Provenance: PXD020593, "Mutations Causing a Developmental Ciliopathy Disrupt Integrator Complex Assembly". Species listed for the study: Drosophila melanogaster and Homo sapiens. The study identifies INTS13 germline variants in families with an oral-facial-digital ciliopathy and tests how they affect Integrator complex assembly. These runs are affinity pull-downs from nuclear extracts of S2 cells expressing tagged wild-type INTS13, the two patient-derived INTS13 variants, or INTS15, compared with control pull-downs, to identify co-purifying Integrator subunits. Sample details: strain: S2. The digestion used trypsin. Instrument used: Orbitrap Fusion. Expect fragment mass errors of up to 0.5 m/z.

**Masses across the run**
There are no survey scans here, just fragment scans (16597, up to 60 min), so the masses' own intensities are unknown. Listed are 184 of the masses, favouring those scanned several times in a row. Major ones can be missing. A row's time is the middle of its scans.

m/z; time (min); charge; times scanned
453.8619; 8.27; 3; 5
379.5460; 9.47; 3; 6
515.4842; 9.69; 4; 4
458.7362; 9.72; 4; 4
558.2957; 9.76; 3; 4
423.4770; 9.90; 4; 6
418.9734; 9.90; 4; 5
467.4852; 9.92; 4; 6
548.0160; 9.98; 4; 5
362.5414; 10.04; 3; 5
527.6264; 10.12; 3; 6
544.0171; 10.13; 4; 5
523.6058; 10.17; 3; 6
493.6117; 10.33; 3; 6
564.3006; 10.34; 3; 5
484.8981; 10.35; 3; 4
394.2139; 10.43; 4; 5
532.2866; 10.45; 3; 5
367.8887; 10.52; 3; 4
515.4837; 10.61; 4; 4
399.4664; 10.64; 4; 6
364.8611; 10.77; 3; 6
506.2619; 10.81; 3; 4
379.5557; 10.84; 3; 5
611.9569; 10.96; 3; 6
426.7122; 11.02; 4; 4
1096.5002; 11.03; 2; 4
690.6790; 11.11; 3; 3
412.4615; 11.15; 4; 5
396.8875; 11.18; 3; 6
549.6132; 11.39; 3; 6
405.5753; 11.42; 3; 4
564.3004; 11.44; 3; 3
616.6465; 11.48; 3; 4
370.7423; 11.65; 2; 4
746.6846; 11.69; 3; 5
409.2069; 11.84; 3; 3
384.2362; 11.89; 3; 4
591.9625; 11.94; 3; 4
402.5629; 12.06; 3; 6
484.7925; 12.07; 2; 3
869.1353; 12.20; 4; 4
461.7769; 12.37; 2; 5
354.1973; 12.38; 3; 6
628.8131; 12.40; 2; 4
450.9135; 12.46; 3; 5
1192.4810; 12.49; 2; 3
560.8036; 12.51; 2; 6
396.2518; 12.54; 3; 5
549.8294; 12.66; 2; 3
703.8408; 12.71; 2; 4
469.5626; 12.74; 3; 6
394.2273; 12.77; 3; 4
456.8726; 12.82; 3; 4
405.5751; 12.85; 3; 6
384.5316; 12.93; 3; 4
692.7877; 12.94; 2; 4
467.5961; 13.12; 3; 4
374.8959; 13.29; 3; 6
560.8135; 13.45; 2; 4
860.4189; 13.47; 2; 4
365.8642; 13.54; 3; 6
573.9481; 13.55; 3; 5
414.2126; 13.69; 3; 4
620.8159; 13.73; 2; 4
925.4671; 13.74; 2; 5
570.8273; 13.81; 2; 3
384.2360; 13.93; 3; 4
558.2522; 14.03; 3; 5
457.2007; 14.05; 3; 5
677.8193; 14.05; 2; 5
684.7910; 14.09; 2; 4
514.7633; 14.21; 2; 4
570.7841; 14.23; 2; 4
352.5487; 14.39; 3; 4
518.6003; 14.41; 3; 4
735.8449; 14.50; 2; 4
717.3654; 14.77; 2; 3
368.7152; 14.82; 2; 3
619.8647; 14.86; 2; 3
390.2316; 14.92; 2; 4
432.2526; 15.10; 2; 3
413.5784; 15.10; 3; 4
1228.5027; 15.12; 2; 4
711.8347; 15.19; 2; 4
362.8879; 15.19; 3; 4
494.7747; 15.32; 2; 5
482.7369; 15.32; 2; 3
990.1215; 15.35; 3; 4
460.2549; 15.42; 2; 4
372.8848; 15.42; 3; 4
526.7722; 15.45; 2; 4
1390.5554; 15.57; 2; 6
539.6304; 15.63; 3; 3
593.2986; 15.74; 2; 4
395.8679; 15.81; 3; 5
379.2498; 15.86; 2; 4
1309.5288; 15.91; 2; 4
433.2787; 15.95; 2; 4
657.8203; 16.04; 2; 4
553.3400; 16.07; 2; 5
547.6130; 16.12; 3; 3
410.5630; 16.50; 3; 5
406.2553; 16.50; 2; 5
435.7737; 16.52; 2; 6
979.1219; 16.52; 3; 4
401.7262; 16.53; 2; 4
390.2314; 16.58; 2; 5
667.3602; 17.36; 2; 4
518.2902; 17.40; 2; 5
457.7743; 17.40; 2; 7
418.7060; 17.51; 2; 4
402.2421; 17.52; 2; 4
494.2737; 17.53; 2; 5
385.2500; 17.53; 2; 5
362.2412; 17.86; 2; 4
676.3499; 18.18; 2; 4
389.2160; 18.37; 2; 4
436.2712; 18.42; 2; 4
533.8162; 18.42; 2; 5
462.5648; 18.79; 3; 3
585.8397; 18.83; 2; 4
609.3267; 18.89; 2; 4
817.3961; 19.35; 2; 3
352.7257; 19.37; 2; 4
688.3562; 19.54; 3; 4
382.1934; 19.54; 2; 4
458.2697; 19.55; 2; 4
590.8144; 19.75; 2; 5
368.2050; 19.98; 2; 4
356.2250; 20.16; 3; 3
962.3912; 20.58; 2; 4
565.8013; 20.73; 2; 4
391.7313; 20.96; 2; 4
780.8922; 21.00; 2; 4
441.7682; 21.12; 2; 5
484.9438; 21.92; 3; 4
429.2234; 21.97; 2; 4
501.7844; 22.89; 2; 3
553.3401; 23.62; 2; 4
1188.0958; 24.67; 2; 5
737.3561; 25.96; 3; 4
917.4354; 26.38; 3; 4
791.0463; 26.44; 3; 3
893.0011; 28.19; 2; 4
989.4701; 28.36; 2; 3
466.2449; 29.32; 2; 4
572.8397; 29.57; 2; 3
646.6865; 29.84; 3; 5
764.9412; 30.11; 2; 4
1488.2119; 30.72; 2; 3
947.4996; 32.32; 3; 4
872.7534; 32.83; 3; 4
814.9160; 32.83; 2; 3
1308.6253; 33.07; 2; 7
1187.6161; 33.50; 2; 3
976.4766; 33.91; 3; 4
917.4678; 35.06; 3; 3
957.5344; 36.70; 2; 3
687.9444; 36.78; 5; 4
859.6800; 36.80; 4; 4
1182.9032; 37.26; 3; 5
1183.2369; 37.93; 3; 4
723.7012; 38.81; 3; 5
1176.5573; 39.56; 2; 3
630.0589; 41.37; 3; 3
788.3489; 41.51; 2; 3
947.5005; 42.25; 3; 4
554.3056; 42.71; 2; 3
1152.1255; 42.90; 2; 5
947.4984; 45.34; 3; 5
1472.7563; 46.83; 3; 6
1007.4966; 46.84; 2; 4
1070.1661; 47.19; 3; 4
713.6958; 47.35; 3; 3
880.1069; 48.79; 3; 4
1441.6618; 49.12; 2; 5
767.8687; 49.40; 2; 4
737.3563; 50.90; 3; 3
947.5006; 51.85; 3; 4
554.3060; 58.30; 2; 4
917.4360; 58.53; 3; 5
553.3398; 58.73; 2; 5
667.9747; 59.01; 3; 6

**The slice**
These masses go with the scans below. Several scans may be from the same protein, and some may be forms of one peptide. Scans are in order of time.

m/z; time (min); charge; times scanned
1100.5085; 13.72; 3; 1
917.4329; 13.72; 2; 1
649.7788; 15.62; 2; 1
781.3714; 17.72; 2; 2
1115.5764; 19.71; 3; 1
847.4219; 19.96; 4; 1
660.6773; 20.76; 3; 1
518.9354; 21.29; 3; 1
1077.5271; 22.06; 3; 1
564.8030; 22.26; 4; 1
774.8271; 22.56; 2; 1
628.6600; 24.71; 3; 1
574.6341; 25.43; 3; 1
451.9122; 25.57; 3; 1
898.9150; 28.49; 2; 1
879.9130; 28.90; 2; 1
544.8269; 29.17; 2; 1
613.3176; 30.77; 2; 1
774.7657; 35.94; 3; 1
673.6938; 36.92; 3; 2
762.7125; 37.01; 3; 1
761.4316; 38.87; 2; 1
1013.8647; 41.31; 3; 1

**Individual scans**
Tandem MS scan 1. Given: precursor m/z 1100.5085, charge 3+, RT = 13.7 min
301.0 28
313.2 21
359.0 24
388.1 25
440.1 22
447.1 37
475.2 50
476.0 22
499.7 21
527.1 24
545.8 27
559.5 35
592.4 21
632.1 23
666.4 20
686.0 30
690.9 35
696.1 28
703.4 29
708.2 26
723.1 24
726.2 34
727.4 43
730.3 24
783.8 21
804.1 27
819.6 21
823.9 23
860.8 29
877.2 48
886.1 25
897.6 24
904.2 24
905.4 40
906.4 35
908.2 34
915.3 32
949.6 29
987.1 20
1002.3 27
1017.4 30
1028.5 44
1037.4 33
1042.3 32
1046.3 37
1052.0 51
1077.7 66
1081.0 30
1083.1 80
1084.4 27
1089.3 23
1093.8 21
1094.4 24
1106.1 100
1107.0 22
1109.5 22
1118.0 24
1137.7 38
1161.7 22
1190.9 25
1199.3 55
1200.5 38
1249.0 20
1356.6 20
Top candidate: SSSNVNSQVGEGAGSSVDADAPGKNSTTSTTTASK
Assignment confidence: fairly confident
Other contenders: nothing close
Labelled peaks:
897.6: y(9)+
690.9: y(14)++
783.8: y(16)++
819.6: y(17)++
877.2: y(18)++
1042.3: y(22)++
1077.7: y(23)++
1106.1: y(24)++
1199.3: y(26)++
1249.0: y(27)++
1356.6: y(29)++
475.2: b(5)+
1089.3: b(11)+
1037.4: b(23)++
388.1: y(4)-H2O+
1161.7: y(25)-H2O++
359.0: b(4)-NH3+
1200.5: b(13)-NH3+
1028.5: b(23)-H2O++

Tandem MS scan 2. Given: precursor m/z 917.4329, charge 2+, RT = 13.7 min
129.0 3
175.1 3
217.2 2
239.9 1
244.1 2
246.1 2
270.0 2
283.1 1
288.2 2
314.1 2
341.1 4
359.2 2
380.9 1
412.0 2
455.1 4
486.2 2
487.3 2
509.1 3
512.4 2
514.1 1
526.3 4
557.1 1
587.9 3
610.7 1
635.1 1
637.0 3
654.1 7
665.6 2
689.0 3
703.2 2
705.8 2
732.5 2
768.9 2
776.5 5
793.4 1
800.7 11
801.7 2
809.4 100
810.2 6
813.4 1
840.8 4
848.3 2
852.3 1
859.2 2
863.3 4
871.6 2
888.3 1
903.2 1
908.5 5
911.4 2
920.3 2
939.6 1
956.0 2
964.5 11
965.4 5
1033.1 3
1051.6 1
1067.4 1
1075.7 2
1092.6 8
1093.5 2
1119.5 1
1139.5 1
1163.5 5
Top candidate: SEPN[+0.9840]GANAQTSSTTQALR
Assignment confidence: fairly confident
Other contenders: nothing close
Labelled peaks:
175.1: y(1)+
359.2: y(3)+
776.5: y(7)+
863.3: y(8)+
964.5: y(9)+
1092.6: y(10)+
1163.5: y(11)+
809.4: y(16)++
217.2: b(2)+
486.2: b(5)+
341.1: y(3)-H2O+
800.7: y(16)-H2O++
412.0: b(4)-NH3+
654.1: b(7)-NH3+
908.5: parent-H2O++
965.4: y(9)+ iso1
1093.5: y(10)+ iso1

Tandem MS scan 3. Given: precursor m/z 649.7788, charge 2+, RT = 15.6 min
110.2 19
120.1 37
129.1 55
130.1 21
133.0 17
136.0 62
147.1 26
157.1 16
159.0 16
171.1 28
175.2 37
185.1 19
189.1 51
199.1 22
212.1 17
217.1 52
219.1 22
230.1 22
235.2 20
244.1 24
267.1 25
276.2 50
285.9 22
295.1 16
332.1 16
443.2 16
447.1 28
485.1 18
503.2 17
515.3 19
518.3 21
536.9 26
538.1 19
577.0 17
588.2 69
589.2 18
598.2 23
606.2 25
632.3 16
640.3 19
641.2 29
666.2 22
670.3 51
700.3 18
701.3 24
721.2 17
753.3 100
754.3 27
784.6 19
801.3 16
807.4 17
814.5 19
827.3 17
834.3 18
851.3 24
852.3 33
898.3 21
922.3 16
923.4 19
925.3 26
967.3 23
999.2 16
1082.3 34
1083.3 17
Top candidate: SEDDVSQFDTR
Assignment confidence: confident
Other contenders: nothing close
Labelled peaks:
175.2: y(1)+
276.2: y(2)+
666.2: y(5)+
753.3: y(6)+
852.3: y(7)+
967.3: y(8)+
1082.3: y(9)+
606.2: y(10)++
217.1: b(2)+
332.1: b(3)+
447.1: b(4)+
157.1: y(1)-H2O+
199.1: b(2)-H2O+
189.1: a(2)+
120.1: immonium F
754.3: y(6)+ iso1
1083.3: y(9)+ iso1

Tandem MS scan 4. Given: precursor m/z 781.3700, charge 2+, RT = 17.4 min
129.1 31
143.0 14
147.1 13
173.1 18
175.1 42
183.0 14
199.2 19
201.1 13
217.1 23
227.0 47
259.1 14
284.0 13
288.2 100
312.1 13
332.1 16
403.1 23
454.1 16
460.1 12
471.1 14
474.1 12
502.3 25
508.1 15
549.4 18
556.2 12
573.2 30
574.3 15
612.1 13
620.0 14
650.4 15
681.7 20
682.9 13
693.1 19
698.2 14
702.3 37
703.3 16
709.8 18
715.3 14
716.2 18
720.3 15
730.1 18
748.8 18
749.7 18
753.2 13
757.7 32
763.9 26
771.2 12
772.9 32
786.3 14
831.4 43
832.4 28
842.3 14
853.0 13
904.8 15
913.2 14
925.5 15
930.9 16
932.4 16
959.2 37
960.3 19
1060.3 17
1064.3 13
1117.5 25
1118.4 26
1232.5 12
Top candidate: LSEDGTQEEAVDIR
Assignment confidence: confident
Other contenders: nothing close
Labelled peaks:
175.1: y(1)+
288.2: y(2)+
403.1: y(3)+
502.3: y(4)+
573.2: y(5)+
702.3: y(6)+
831.4: y(7)+
959.2: y(8)+
1117.5: y(10)+
1232.5: y(11)+
201.1: b(2)+
556.2: y(5)-NH3+
183.0: b(2)-H2O+
312.1: b(3)-H2O+
842.3: b(8)-H2O+
173.1: a(2)+
1060.3: b(10)+ or y(9)+
703.3: y(6)+ iso1
832.4: y(7)+ iso1
960.3: y(8)+ iso1

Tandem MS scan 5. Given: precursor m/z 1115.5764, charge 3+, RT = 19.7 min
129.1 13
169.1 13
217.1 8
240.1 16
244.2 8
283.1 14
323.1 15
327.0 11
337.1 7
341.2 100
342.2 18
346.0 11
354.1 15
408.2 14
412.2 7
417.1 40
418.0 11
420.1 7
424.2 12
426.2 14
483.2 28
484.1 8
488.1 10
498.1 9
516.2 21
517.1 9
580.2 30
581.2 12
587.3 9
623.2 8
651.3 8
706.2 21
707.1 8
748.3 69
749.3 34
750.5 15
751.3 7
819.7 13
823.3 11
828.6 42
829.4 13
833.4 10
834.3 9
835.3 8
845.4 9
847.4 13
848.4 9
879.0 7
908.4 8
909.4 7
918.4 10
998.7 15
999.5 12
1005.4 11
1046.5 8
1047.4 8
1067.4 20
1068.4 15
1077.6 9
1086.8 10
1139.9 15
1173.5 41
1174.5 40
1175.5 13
Top candidate: SEEAVKPPTQPGQPAATPAGQEPASAVPAPAAPPK
Assignment confidence: confident
Other contenders: nothing close
Labelled peaks:
244.2: y(2)+
341.2: y(3)+
412.2: y(4)+
483.2: y(5)+
580.2: y(6)+
651.3: y(7)+
748.3: y(8)+
847.4: y(9)+
424.2: y(9)++
918.4: y(10)+
1005.4: y(11)+
1173.5: y(13)+
587.3: y(13)++
828.6: y(18)++
879.0: y(19)++
998.7: y(22)++
1139.9: y(25)++
217.1: b(2)+
346.0: b(3)+
417.1: b(4)+
516.2: b(5)+
420.1: b(8)++
1067.4: b(10)+
845.4: b(17)++
323.1: y(3)-H2O+
498.1: b(5)-H2O+
1077.6: b(22)-H2O++
488.1: a(5)+
1086.8: b(22)++ or y(34)+++
418.0: b(4)+ iso1
484.1: y(5)+ iso1
517.1: b(5)+ iso1
581.2: y(6)+ iso1
749.3: y(8)+ iso1
848.4: y(9)+ iso1
1068.4: b(10)+ iso1

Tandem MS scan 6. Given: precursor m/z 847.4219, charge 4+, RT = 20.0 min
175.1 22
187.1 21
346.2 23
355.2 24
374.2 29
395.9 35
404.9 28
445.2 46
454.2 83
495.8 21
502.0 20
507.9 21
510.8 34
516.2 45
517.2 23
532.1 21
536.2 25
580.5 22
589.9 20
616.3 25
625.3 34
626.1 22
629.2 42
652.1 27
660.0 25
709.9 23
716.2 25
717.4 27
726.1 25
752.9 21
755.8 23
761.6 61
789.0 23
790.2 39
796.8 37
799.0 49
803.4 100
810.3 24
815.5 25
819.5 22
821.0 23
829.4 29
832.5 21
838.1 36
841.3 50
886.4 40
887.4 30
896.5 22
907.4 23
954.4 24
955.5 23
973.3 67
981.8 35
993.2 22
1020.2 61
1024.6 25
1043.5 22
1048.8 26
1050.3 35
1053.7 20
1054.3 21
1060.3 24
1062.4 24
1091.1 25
Top candidate: RGSSPHSVVLSAASNAASASNSNSSSSGSLLAAAQR
Assignment confidence: confident
Other contenders: nothing close
Labelled peaks:
175.1: y(1)+
374.2: y(3)+
445.2: y(4)+
516.2: y(5)+
629.2: y(6)+
829.4: y(8)+
886.4: y(9)+
973.3: y(10)+
1060.3: y(11)+
355.2: b(7)++
404.9: b(8)++
907.4: b(9)+
454.2: b(9)++
510.8: b(10)++
589.9: b(12)++
625.3: b(13)++
761.6: b(16)++
796.8: b(17)++
1020.2: b(22)++
981.8: b(32)+++
1043.5: y(11)-NH3+
790.2: b(8)-H2O+

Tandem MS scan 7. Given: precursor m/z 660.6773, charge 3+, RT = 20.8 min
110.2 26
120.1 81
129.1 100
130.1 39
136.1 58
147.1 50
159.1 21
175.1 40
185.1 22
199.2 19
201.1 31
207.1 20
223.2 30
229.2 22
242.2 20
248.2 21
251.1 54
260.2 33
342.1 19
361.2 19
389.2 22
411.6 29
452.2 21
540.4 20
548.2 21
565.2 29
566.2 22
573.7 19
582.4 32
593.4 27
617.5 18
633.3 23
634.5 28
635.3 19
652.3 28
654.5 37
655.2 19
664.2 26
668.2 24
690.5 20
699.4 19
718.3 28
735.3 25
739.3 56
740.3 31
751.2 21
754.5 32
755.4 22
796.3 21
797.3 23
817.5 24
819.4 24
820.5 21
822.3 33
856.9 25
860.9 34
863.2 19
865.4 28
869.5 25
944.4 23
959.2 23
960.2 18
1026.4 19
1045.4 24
Top candidate: HLQDAVAQYHVTVEELK
Assignment confidence: confident
Other contenders: nothing close
Labelled peaks:
147.1: y(1)+
260.2: y(2)+
389.2: y(3)+
617.5: y(5)+
817.5: y(7)+
865.4: y(15)++
251.1: b(2)+
565.2: b(5)+
664.2: b(6)+
735.3: b(7)+
1026.4: b(9)+
582.4: b(10)++
796.3: b(14)++
860.9: b(15)++
129.1: y(1)-H2O+
242.2: y(2)-H2O+
361.2: b(3)-H2O+
548.2: b(5)-NH3+
223.2: a(2)+
718.3: y(6)+ or b(7)-NH3+
136.1: immonium Y

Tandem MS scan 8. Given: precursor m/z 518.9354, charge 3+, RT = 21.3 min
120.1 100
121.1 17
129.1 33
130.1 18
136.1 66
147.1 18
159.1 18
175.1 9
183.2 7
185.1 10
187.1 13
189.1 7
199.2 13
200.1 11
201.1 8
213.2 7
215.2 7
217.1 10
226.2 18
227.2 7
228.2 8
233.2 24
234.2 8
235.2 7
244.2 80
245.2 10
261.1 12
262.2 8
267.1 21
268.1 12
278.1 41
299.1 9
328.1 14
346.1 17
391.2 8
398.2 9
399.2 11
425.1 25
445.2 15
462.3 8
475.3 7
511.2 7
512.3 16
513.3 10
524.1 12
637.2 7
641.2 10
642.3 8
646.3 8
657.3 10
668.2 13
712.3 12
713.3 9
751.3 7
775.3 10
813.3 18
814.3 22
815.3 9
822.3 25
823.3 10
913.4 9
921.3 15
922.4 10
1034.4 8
Top candidate: YNLVANIVHDGDPK
Assignment confidence: fairly confident
Other contenders: nothing close
Labelled peaks:
147.1: y(1)+
244.2: y(2)+
668.2: y(6)+
278.1: b(2)+
391.2: b(3)+
129.1: y(1)-H2O+
226.2: y(2)-H2O+
398.2: y(4)-H2O+
399.2: y(4)-NH3+
261.1: b(2)-NH3+
657.3: b(6)-H2O+
462.3: a(4)+
136.1: immonium Y

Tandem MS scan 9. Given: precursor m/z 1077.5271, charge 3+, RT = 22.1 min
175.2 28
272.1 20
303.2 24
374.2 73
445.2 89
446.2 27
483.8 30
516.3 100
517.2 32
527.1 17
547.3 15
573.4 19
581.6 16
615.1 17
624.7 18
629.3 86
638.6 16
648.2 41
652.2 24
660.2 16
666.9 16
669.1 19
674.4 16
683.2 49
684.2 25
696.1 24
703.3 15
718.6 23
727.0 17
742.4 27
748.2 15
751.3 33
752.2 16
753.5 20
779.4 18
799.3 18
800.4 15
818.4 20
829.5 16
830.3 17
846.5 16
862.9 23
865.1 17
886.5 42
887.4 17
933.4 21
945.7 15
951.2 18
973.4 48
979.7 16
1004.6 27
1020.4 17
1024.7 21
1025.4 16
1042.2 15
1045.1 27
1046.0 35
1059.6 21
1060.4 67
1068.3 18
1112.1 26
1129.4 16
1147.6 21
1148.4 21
Against scan 6, the neutral mass is about 156.10 Da lighter. Shared peaks include scan 6's y(3)+, y(4)+, y(5)+, y(6)+, y(8)+, y(9)+, y(10)+ and y(11)+. Moved by the same mass, divided by the ion's charge: scan 6's b(9)+ to 751.3 (b(8)+ here), b(13)++ to 547.3 (b(12)++ here), b(16)++ to 683.2 (b(15)++ here).
Top candidate: GSSPHSVVLSAASNAASASNSNSSSSGSLLAAAQR
Assignment confidence: confident
Other contenders: nothing close
Labelled peaks:
175.2: y(1)+
303.2: y(2)+
374.2: y(3)+
445.2: y(4)+
516.3: y(5)+
629.3: y(6)+
742.4: y(7)+
829.5: y(8)+
886.5: y(9)+
973.4: y(10)+
1060.4: y(11)+
1147.6: y(12)+
652.2: b(7)+
751.3: b(8)+
547.3: b(12)++
648.2: b(14)++
683.2: b(15)++
1129.4: b(25)++ or y(12)-H2O+
446.2: y(4)+ iso1
517.2: y(5)+ iso1
752.2: b(8)+ iso1
887.4: y(9)+ iso1

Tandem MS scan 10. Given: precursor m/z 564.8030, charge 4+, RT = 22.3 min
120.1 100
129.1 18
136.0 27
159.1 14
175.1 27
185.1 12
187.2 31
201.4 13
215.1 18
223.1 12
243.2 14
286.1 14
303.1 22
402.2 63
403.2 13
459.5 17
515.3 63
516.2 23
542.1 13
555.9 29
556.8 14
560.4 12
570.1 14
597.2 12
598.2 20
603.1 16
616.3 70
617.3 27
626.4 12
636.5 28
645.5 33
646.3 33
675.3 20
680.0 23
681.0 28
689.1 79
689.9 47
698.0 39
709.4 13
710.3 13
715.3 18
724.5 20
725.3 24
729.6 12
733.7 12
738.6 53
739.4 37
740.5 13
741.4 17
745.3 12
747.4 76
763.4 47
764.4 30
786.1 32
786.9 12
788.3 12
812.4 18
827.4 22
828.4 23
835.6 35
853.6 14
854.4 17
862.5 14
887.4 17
Top candidate: QSYAHVVRPPGDSVFTLVQR
Assignment confidence: confident
Other contenders: nothing close
Labelled peaks:
175.1: y(1)+
303.1: y(2)+
402.2: y(3)+
515.3: y(4)+
616.3: y(5)+
763.4: y(6)+
862.5: y(7)+
786.1: y(14)++
835.6: y(15)++
698.0: b(13)++
747.4: b(14)++
286.1: y(2)-NH3+
745.3: y(6)-H2O+
570.1: b(5)-NH3+
120.1: immonium F
136.0: immonium Y
403.2: y(3)+ iso1
516.2: y(4)+ iso1
617.3: y(5)+ iso1
764.4: y(6)+ iso1

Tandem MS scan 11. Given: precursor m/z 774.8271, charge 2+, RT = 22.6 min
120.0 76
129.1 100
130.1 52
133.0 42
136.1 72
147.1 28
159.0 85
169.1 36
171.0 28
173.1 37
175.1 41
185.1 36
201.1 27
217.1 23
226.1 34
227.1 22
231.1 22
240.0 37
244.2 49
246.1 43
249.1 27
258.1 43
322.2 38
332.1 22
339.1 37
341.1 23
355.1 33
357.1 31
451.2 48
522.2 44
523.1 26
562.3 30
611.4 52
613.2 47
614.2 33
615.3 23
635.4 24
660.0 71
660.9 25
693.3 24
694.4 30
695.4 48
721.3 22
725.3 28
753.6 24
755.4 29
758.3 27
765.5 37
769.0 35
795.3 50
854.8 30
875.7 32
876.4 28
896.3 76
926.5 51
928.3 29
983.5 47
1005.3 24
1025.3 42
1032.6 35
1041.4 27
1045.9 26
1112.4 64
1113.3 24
Top candidate: EFC[+57.0215]SETC[+57.0215]IAEFR
Assignment confidence: confident
Other contenders: nothing close
Labelled peaks:
175.1: y(1)+
322.2: y(2)+
451.2: y(3)+
522.2: y(4)+
635.4: y(5)+
795.3: y(6)+
896.3: y(7)+
1025.3: y(8)+
1112.4: y(9)+
249.1: a(2)+
765.5: parent-H2O++
120.0: immonium F
1113.3: y(9)+ iso1

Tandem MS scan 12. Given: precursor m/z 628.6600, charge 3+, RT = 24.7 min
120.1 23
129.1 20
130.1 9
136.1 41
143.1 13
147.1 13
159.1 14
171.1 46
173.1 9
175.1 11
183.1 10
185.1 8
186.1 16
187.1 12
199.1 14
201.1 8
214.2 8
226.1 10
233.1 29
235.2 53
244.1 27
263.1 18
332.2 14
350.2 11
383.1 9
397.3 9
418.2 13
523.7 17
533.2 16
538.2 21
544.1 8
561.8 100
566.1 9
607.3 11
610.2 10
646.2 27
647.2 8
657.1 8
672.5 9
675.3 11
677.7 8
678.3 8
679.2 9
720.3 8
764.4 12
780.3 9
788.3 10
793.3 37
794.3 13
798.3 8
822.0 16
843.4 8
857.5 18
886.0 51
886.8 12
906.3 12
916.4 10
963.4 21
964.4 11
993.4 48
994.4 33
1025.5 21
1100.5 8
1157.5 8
Top candidate: LGSGPEDAAAVQIHPFFK
Assignment confidence: confident
Other contenders: nothing close
Labelled peaks:
147.1: y(1)+
538.2: y(4)+
675.3: y(5)+
788.3: y(6)+
916.4: y(7)+
544.1: y(9)++
1157.5: y(10)+
672.5: y(12)++
857.5: y(16)++
886.0: y(17)++
171.1: b(2)+
798.3: b(9)+
129.1: y(1)-H2O+
780.3: b(9)-H2O+
143.1: a(2)+
120.1: immonium F

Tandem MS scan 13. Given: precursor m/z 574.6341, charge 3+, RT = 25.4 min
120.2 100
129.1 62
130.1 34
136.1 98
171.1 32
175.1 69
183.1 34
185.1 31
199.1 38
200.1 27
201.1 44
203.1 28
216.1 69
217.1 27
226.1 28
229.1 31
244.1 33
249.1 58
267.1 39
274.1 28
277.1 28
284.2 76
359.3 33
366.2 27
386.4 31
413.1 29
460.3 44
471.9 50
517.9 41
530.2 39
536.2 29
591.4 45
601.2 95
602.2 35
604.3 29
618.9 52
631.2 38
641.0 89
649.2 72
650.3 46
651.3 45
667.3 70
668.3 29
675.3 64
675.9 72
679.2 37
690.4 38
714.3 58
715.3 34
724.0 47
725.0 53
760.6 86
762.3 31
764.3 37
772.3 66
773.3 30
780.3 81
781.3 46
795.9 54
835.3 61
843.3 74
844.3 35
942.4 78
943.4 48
Top candidate: EHVTSILVEIAMDHK
Assignment confidence: confident
Other contenders: nothing close
Labelled peaks:
284.2: y(2)+
530.2: y(4)+
601.2: y(5)+
714.3: y(6)+
843.3: y(7)+
942.4: y(8)+
471.9: y(8)++
366.2: b(3)+
667.3: b(6)+
780.3: b(7)+
536.2: b(5)-H2O+
413.1: y(7)-H2O++ or y(11)-H2O+++
602.2: y(5)+ iso1
668.3: b(6)+ iso1
715.3: y(6)+ iso1
781.3: b(7)+ iso1
844.3: y(7)+ iso1
943.4: y(8)+ iso1

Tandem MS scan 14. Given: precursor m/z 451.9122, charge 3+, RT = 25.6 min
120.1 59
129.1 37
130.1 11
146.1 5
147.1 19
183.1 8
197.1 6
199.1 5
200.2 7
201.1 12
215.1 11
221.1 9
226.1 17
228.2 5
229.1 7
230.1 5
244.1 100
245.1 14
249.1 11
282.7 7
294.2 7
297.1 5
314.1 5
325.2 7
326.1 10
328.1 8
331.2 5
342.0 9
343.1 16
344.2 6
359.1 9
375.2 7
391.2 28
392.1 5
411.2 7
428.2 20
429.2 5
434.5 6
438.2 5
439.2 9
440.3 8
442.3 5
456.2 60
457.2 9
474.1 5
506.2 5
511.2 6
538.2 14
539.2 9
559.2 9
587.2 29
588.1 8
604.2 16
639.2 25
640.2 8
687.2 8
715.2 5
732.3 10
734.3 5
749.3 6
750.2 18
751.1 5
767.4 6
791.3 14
Top candidate: KVDLMQTFFPK
Assignment confidence: confident
Other contenders: nothing close
Labelled peaks:
147.1: y(1)+
244.1: y(2)+
391.2: y(3)+
538.2: y(4)+
639.2: y(5)+
767.4: y(6)+
506.2: y(8)++
228.2: b(2)+
343.1: b(3)+
456.2: b(4)+
587.2: b(5)+
294.2: b(5)++
129.1: y(1)-H2O+
226.1: y(2)-H2O+
749.3: y(6)-H2O+
325.2: b(3)-H2O+
326.1: b(3)-NH3+
438.2: b(4)-H2O+
439.2: b(4)-NH3+
200.2: a(2)+
428.2: a(4)+
604.2: b(10)++ or y(10)-H2O++
120.1: immonium F
392.1: y(3)+ iso1
457.2: b(4)+ iso1
588.1: b(5)+ iso1
640.2: y(5)+ iso1

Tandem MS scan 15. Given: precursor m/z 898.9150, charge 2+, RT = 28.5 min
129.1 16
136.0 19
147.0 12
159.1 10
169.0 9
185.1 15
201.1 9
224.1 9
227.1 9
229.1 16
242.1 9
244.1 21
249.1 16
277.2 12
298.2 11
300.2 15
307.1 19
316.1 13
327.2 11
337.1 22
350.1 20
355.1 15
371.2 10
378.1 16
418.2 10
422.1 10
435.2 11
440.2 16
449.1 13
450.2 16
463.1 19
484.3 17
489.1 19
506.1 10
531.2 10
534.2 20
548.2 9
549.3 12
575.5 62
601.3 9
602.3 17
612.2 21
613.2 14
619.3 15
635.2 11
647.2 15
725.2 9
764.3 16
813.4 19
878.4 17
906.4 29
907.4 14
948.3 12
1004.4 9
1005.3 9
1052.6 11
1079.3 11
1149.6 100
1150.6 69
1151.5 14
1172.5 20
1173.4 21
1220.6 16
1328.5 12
Top candidate: IDEAC[+57.0215]EMAIELNNFK
Assignment confidence: leaning
Other contenders: nothing close
Labelled peaks:
147.0: y(1)+
635.2: y(5)+
764.3: y(6)+
229.1: b(2)+
129.1: y(1)-H2O+
277.2: y(2)-NH3+
201.1: a(2)+

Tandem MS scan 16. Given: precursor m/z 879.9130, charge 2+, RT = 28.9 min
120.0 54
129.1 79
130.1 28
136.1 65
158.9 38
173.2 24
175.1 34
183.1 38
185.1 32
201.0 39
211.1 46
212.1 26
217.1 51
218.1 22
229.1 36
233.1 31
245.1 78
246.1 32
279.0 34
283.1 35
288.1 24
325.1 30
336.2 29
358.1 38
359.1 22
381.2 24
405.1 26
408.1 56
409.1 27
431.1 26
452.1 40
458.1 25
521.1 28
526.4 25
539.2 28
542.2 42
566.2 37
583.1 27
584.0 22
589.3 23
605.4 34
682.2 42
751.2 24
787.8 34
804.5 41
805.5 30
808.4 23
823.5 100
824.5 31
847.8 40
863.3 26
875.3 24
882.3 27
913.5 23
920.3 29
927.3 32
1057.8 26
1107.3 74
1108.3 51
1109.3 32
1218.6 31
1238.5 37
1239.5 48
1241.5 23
Top candidate: IPFYMSTDC[+57.0215]ENLLR
Assignment confidence: confident
Other contenders: nothing close
Labelled peaks:
175.1: y(1)+
288.1: y(2)+
804.5: y(6)+
1107.3: y(9)+
1238.5: y(10)+
823.5: y(13)++
211.1: b(2)+
358.1: b(3)+
521.1: b(4)+
183.1: a(2)+
120.0: immonium F
136.1: immonium Y
1108.3: y(9)+ iso1

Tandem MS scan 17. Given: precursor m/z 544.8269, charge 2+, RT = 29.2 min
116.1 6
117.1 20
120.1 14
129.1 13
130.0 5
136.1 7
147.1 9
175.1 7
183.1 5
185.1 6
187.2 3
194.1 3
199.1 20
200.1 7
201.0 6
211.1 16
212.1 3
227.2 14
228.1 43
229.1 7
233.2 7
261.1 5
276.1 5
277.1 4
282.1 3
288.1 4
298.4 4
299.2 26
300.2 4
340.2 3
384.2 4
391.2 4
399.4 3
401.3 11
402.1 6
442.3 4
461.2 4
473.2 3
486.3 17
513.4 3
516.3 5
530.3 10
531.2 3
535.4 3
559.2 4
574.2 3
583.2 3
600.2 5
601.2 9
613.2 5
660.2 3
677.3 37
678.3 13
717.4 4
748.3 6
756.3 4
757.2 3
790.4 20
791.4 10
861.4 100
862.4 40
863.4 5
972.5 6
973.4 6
Top candidate: VQAIFELLR
Assignment confidence: confident
Other contenders: nothing close
Labelled peaks:
175.1: y(1)+
288.1: y(2)+
401.3: y(3)+
530.3: y(4)+
677.3: y(5)+
790.4: y(6)+
861.4: y(7)+
228.1: b(2)+
299.2: b(3)+
513.4: y(4)-NH3+
972.5: y(8)-NH3+
486.3: y(8)-H2O++
211.1: b(2)-NH3+
282.1: b(3)-NH3+
120.1: immonium F
531.2: y(4)+ iso1
678.3: y(5)+ iso1
791.4: y(6)+ iso1
862.4: y(7)+ iso1

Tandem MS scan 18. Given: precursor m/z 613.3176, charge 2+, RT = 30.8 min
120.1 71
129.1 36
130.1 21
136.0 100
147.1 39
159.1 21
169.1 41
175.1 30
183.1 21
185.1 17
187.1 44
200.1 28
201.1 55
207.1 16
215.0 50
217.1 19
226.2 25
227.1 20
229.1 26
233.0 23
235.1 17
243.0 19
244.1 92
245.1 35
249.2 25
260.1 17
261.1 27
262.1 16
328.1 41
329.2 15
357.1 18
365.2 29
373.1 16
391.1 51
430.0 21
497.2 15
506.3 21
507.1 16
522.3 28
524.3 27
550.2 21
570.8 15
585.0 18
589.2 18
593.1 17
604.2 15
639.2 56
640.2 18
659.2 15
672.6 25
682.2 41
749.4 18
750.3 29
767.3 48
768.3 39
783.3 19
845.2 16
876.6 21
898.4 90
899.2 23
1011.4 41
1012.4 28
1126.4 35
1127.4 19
Relative to scan 14, the neutral mass is about 128.09 Da lighter. The peaks in common include scan 14's y(1)+, y(2)+, y(3)+, y(5)+, y(6)+ and y(8)++. Moved by the same mass: scan 14's b(3)+ to 215.0 (b(2)+ here), b(4)+ to 328.1 (b(3)+ here).
Top candidate: VDLMQTFFPK
Assignment confidence: confident
Other contenders: nothing close
Labelled peaks:
147.1: y(1)+
244.1: y(2)+
391.1: y(3)+
639.2: y(5)+
767.3: y(6)+
898.4: y(7)+
1011.4: y(8)+
506.3: y(8)++
1126.4: y(9)+
215.0: b(2)+
328.1: b(3)+
129.1: y(1)-H2O+
226.2: y(2)-H2O+
373.1: y(3)-H2O+
750.3: y(6)-NH3+
187.1: a(2)+
604.2: parent-H2O++
120.1: immonium F
640.2: y(5)+ iso1
899.2: y(7)+ iso1
1012.4: y(8)+ iso1
1127.4: y(9)+ iso1

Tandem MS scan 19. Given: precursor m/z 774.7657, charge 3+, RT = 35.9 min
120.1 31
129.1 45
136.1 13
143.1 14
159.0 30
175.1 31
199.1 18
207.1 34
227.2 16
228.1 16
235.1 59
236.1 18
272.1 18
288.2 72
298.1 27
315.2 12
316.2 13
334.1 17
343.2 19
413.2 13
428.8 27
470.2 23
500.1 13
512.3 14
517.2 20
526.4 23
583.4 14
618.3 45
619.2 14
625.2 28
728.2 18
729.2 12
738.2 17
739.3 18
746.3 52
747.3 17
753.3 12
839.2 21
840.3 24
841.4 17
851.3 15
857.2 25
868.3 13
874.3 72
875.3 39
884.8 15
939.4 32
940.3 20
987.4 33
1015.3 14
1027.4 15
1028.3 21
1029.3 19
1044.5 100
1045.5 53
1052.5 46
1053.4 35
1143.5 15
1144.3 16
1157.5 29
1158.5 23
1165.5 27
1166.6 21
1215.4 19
Top candidate: WKPIDDLALIIGIQQTNDLR
Assignment confidence: confident
Other contenders: nothing close
Labelled peaks:
175.1: y(1)+
288.2: y(2)+
517.2: y(4)+
618.3: y(5)+
746.3: y(6)+
874.3: y(7)+
987.4: y(8)+
1044.5: y(9)+
1157.5: y(10)+
315.2: b(2)+
207.1: b(3)++
868.3: b(7)+
939.4: b(8)+
470.2: b(8)++
1052.5: b(9)+
1165.5: b(10)+
583.4: b(10)++
298.1: b(2)-NH3+
738.2: b(6)-NH3+
728.2: y(13)++ or y(6)-H2O+
159.0: immonium W
619.2: y(5)+ iso1
747.3: y(6)+ iso1
875.3: y(7)+ iso1
940.3: b(8)+ iso1
1045.5: y(9)+ iso1
1053.4: b(9)+ iso1
1158.5: y(10)+ iso1
1166.6: b(10)+ iso1

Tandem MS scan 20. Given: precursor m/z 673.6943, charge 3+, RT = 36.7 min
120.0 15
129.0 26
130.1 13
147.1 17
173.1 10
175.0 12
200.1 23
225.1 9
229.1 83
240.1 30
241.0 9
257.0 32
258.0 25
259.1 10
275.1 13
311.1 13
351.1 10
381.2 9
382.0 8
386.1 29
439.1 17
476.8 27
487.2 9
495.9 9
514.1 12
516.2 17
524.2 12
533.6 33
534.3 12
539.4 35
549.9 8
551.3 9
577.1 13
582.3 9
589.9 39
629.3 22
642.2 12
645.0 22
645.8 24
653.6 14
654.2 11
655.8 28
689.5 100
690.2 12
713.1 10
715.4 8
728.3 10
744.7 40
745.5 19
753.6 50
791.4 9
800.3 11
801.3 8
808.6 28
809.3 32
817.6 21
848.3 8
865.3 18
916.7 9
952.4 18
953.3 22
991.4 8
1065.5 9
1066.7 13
Top candidate: C[+39.9949]LEQQAQILSHVLQLQK
Assignment confidence: leaning
Other contenders: nothing close
Labelled peaks:
147.1: y(1)+
275.1: y(2)+
516.2: y(4)+
629.3: y(5)+
728.3: y(6)+
952.4: y(8)+
476.8: y(8)++
1065.5: y(9)+
533.6: y(9)++
589.9: y(10)++
689.5: y(12)++
753.6: y(13)++
817.6: y(14)++
257.0: b(2)+
386.1: b(3)+
514.1: b(4)+
642.2: b(5)+
713.1: b(6)+
534.3: b(9)++
229.1: a(2)+
129.0: y(1)-H2O+ or b(2)++

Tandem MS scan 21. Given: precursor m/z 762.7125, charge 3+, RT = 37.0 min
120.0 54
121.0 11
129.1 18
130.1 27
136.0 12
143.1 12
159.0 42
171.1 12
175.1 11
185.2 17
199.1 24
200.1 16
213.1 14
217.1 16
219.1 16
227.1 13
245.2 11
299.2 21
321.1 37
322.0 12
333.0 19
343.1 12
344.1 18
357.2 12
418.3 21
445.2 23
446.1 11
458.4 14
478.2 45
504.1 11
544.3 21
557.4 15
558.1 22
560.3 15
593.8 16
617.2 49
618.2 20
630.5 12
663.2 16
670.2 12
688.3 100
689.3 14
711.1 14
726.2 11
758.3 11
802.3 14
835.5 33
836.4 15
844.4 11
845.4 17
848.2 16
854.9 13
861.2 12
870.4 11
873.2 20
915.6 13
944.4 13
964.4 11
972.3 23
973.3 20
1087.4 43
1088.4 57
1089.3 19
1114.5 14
Top candidate: SMNLAEQAVWALGNIAGDGAAAR
Assignment confidence: confident
Other contenders: nothing close
Labelled peaks:
175.1: y(1)+
445.2: y(5)+
560.3: y(6)+
617.2: y(7)+
688.3: y(8)+
458.4: y(10)++
219.1: b(2)+
333.0: b(3)+
845.4: b(8)+
944.4: b(9)+
835.5: b(16)++
854.9: b(17)-H2O++
159.0: immonium W
618.2: y(7)+ iso1
689.3: y(8)+ iso1

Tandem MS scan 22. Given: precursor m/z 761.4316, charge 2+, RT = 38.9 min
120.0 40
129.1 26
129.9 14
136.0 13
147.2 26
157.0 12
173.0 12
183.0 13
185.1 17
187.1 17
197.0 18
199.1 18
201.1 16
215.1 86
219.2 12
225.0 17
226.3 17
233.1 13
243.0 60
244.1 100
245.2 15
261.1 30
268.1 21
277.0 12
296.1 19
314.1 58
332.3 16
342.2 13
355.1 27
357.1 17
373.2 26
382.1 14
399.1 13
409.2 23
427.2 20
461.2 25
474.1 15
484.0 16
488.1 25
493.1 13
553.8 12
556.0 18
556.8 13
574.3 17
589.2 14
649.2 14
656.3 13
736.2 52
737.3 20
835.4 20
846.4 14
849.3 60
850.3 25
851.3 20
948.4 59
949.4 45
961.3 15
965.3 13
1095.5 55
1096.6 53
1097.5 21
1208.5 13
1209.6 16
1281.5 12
Top candidate: ELALFVLSYLEPK
Assignment confidence: confident
Other contenders: nothing close
Labelled peaks:
244.1: y(2)+
373.2: y(3)+
649.2: y(5)+
736.2: y(6)+
849.3: y(7)+
948.4: y(8)+
1095.5: y(9)+
1208.5: y(10)+
243.0: b(2)+
314.1: b(3)+
427.2: b(4)+
574.3: b(5)+
129.1: y(1)-H2O+
355.1: y(3)-H2O+
225.0: b(2)-H2O+
296.1: b(3)-H2O+
409.2: b(4)-H2O+
215.1: a(2)+
399.1: a(4)+
120.0: immonium F
136.0: immonium Y
737.3: y(6)+ iso1
850.3: y(7)+ iso1
949.4: y(8)+ iso1

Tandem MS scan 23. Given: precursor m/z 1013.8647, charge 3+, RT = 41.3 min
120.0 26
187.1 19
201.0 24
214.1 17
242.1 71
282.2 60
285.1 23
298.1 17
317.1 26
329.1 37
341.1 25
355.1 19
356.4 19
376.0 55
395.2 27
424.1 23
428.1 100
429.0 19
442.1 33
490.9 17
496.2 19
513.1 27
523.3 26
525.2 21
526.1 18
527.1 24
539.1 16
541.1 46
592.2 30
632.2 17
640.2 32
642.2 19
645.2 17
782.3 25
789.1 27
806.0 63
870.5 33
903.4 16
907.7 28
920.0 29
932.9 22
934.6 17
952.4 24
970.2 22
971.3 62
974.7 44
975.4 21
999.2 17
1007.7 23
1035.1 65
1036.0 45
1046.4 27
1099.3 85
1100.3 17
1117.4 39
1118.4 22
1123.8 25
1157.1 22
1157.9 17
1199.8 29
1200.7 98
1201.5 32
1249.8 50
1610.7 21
Top candidate: no confident match

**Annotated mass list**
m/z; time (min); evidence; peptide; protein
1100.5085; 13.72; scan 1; SSSNVNSQVGEGAGSSVDADAPGKNSTTSTTTASK; a variant or close relative of Rpn13
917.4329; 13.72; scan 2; SEPN[+0.9840]GANAQTSSTTQALR; Scm
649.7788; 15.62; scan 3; SEDDVSQFDTR; S6k
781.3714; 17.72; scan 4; LSEDGTQEEAVDIR; BOD1
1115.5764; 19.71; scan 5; SEEAVKPPTQPGQPAATPAGQEPASAVPAPAAPPK; Bap111
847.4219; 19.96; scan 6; RGSSPHSVVLSAASNAASASNSNSSSSGSLLAAAQR; Taf6
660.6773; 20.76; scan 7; HLQDAVAQYHVTVEELK; Tig
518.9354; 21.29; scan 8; YNLVANIVHDGDPK; Usp39
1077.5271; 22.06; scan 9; GSSPHSVVLSAASNAASASNSNSSSSGSLLAAAQR; Taf6
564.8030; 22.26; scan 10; QSYAHVVRPPGDSVFTLVQR; Usp39
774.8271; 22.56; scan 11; EFC[+57.0215]SETC[+57.0215]IAEFR; Scm
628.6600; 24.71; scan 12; LGSGPEDAAAVQIHPFFK; S6k
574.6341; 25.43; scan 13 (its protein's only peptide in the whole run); EHVTSILVEIAMDHK; Pdcd4 (rests on one peptide)
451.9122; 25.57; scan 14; KVDLMQTFFPK; RE17389p (Q9VMM3)
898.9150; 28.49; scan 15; IDEAC[+57.0215]EMAIELNNFK (uncertain); Prp31, if the peptide is right
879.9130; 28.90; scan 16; IPFYMSTDC[+57.0215]ENLLR; par-1
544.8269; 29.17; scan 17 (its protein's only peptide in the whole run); VQAIFELLR; wek (rests on one peptide)
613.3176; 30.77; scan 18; VDLMQTFFPK; RE17389p (Q9VMM3)
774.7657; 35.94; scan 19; WKPIDDLALIIGIQQTNDLR; Rcd5
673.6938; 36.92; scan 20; C[+39.9949]LEQQAQILSHVLQLQK (uncertain); RE17389p (Q9VMM3), if the peptide is right
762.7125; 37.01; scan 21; SMNLAEQAVWALGNIAGDGAAAR; Pen
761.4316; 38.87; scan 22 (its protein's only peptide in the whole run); ELALFVLSYLEPK; ago (rests on one peptide)
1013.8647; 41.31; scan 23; not assigned; -

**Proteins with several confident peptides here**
- Scans 2 and 11: 2 peptides of Polycomb protein Scm (Scm, Q9VHA0). These scans cover residues 85-96 and 625-642 of its 877 residues.
- Scans 3 and 12: 2 peptides of Ribosomal protein S6 kinase (S6k, P91656). These scans cover residues 322-339 and 361-371 of its 637 residues.
- Scans 6 and 9: 2 peptides of Transcription initiation factor TFIID subunit 6 (Taf6, P49847). These scans cover residues 544-579 of its 606 residues.
- Scans 8 and 10: 2 peptides of Ubiquitin carboxyl-terminal hydrolase 39 (Usp39, Q9VWP1). These scans cover residues 191-210 and 432-445 of its 494 residues.
- Scans 14 and 18: 2 peptides of RE17389p (Dmel\CG7239, Q9VMM3). These scans cover residues 421-431 of its 459 residues. Scan 20 may belong here too.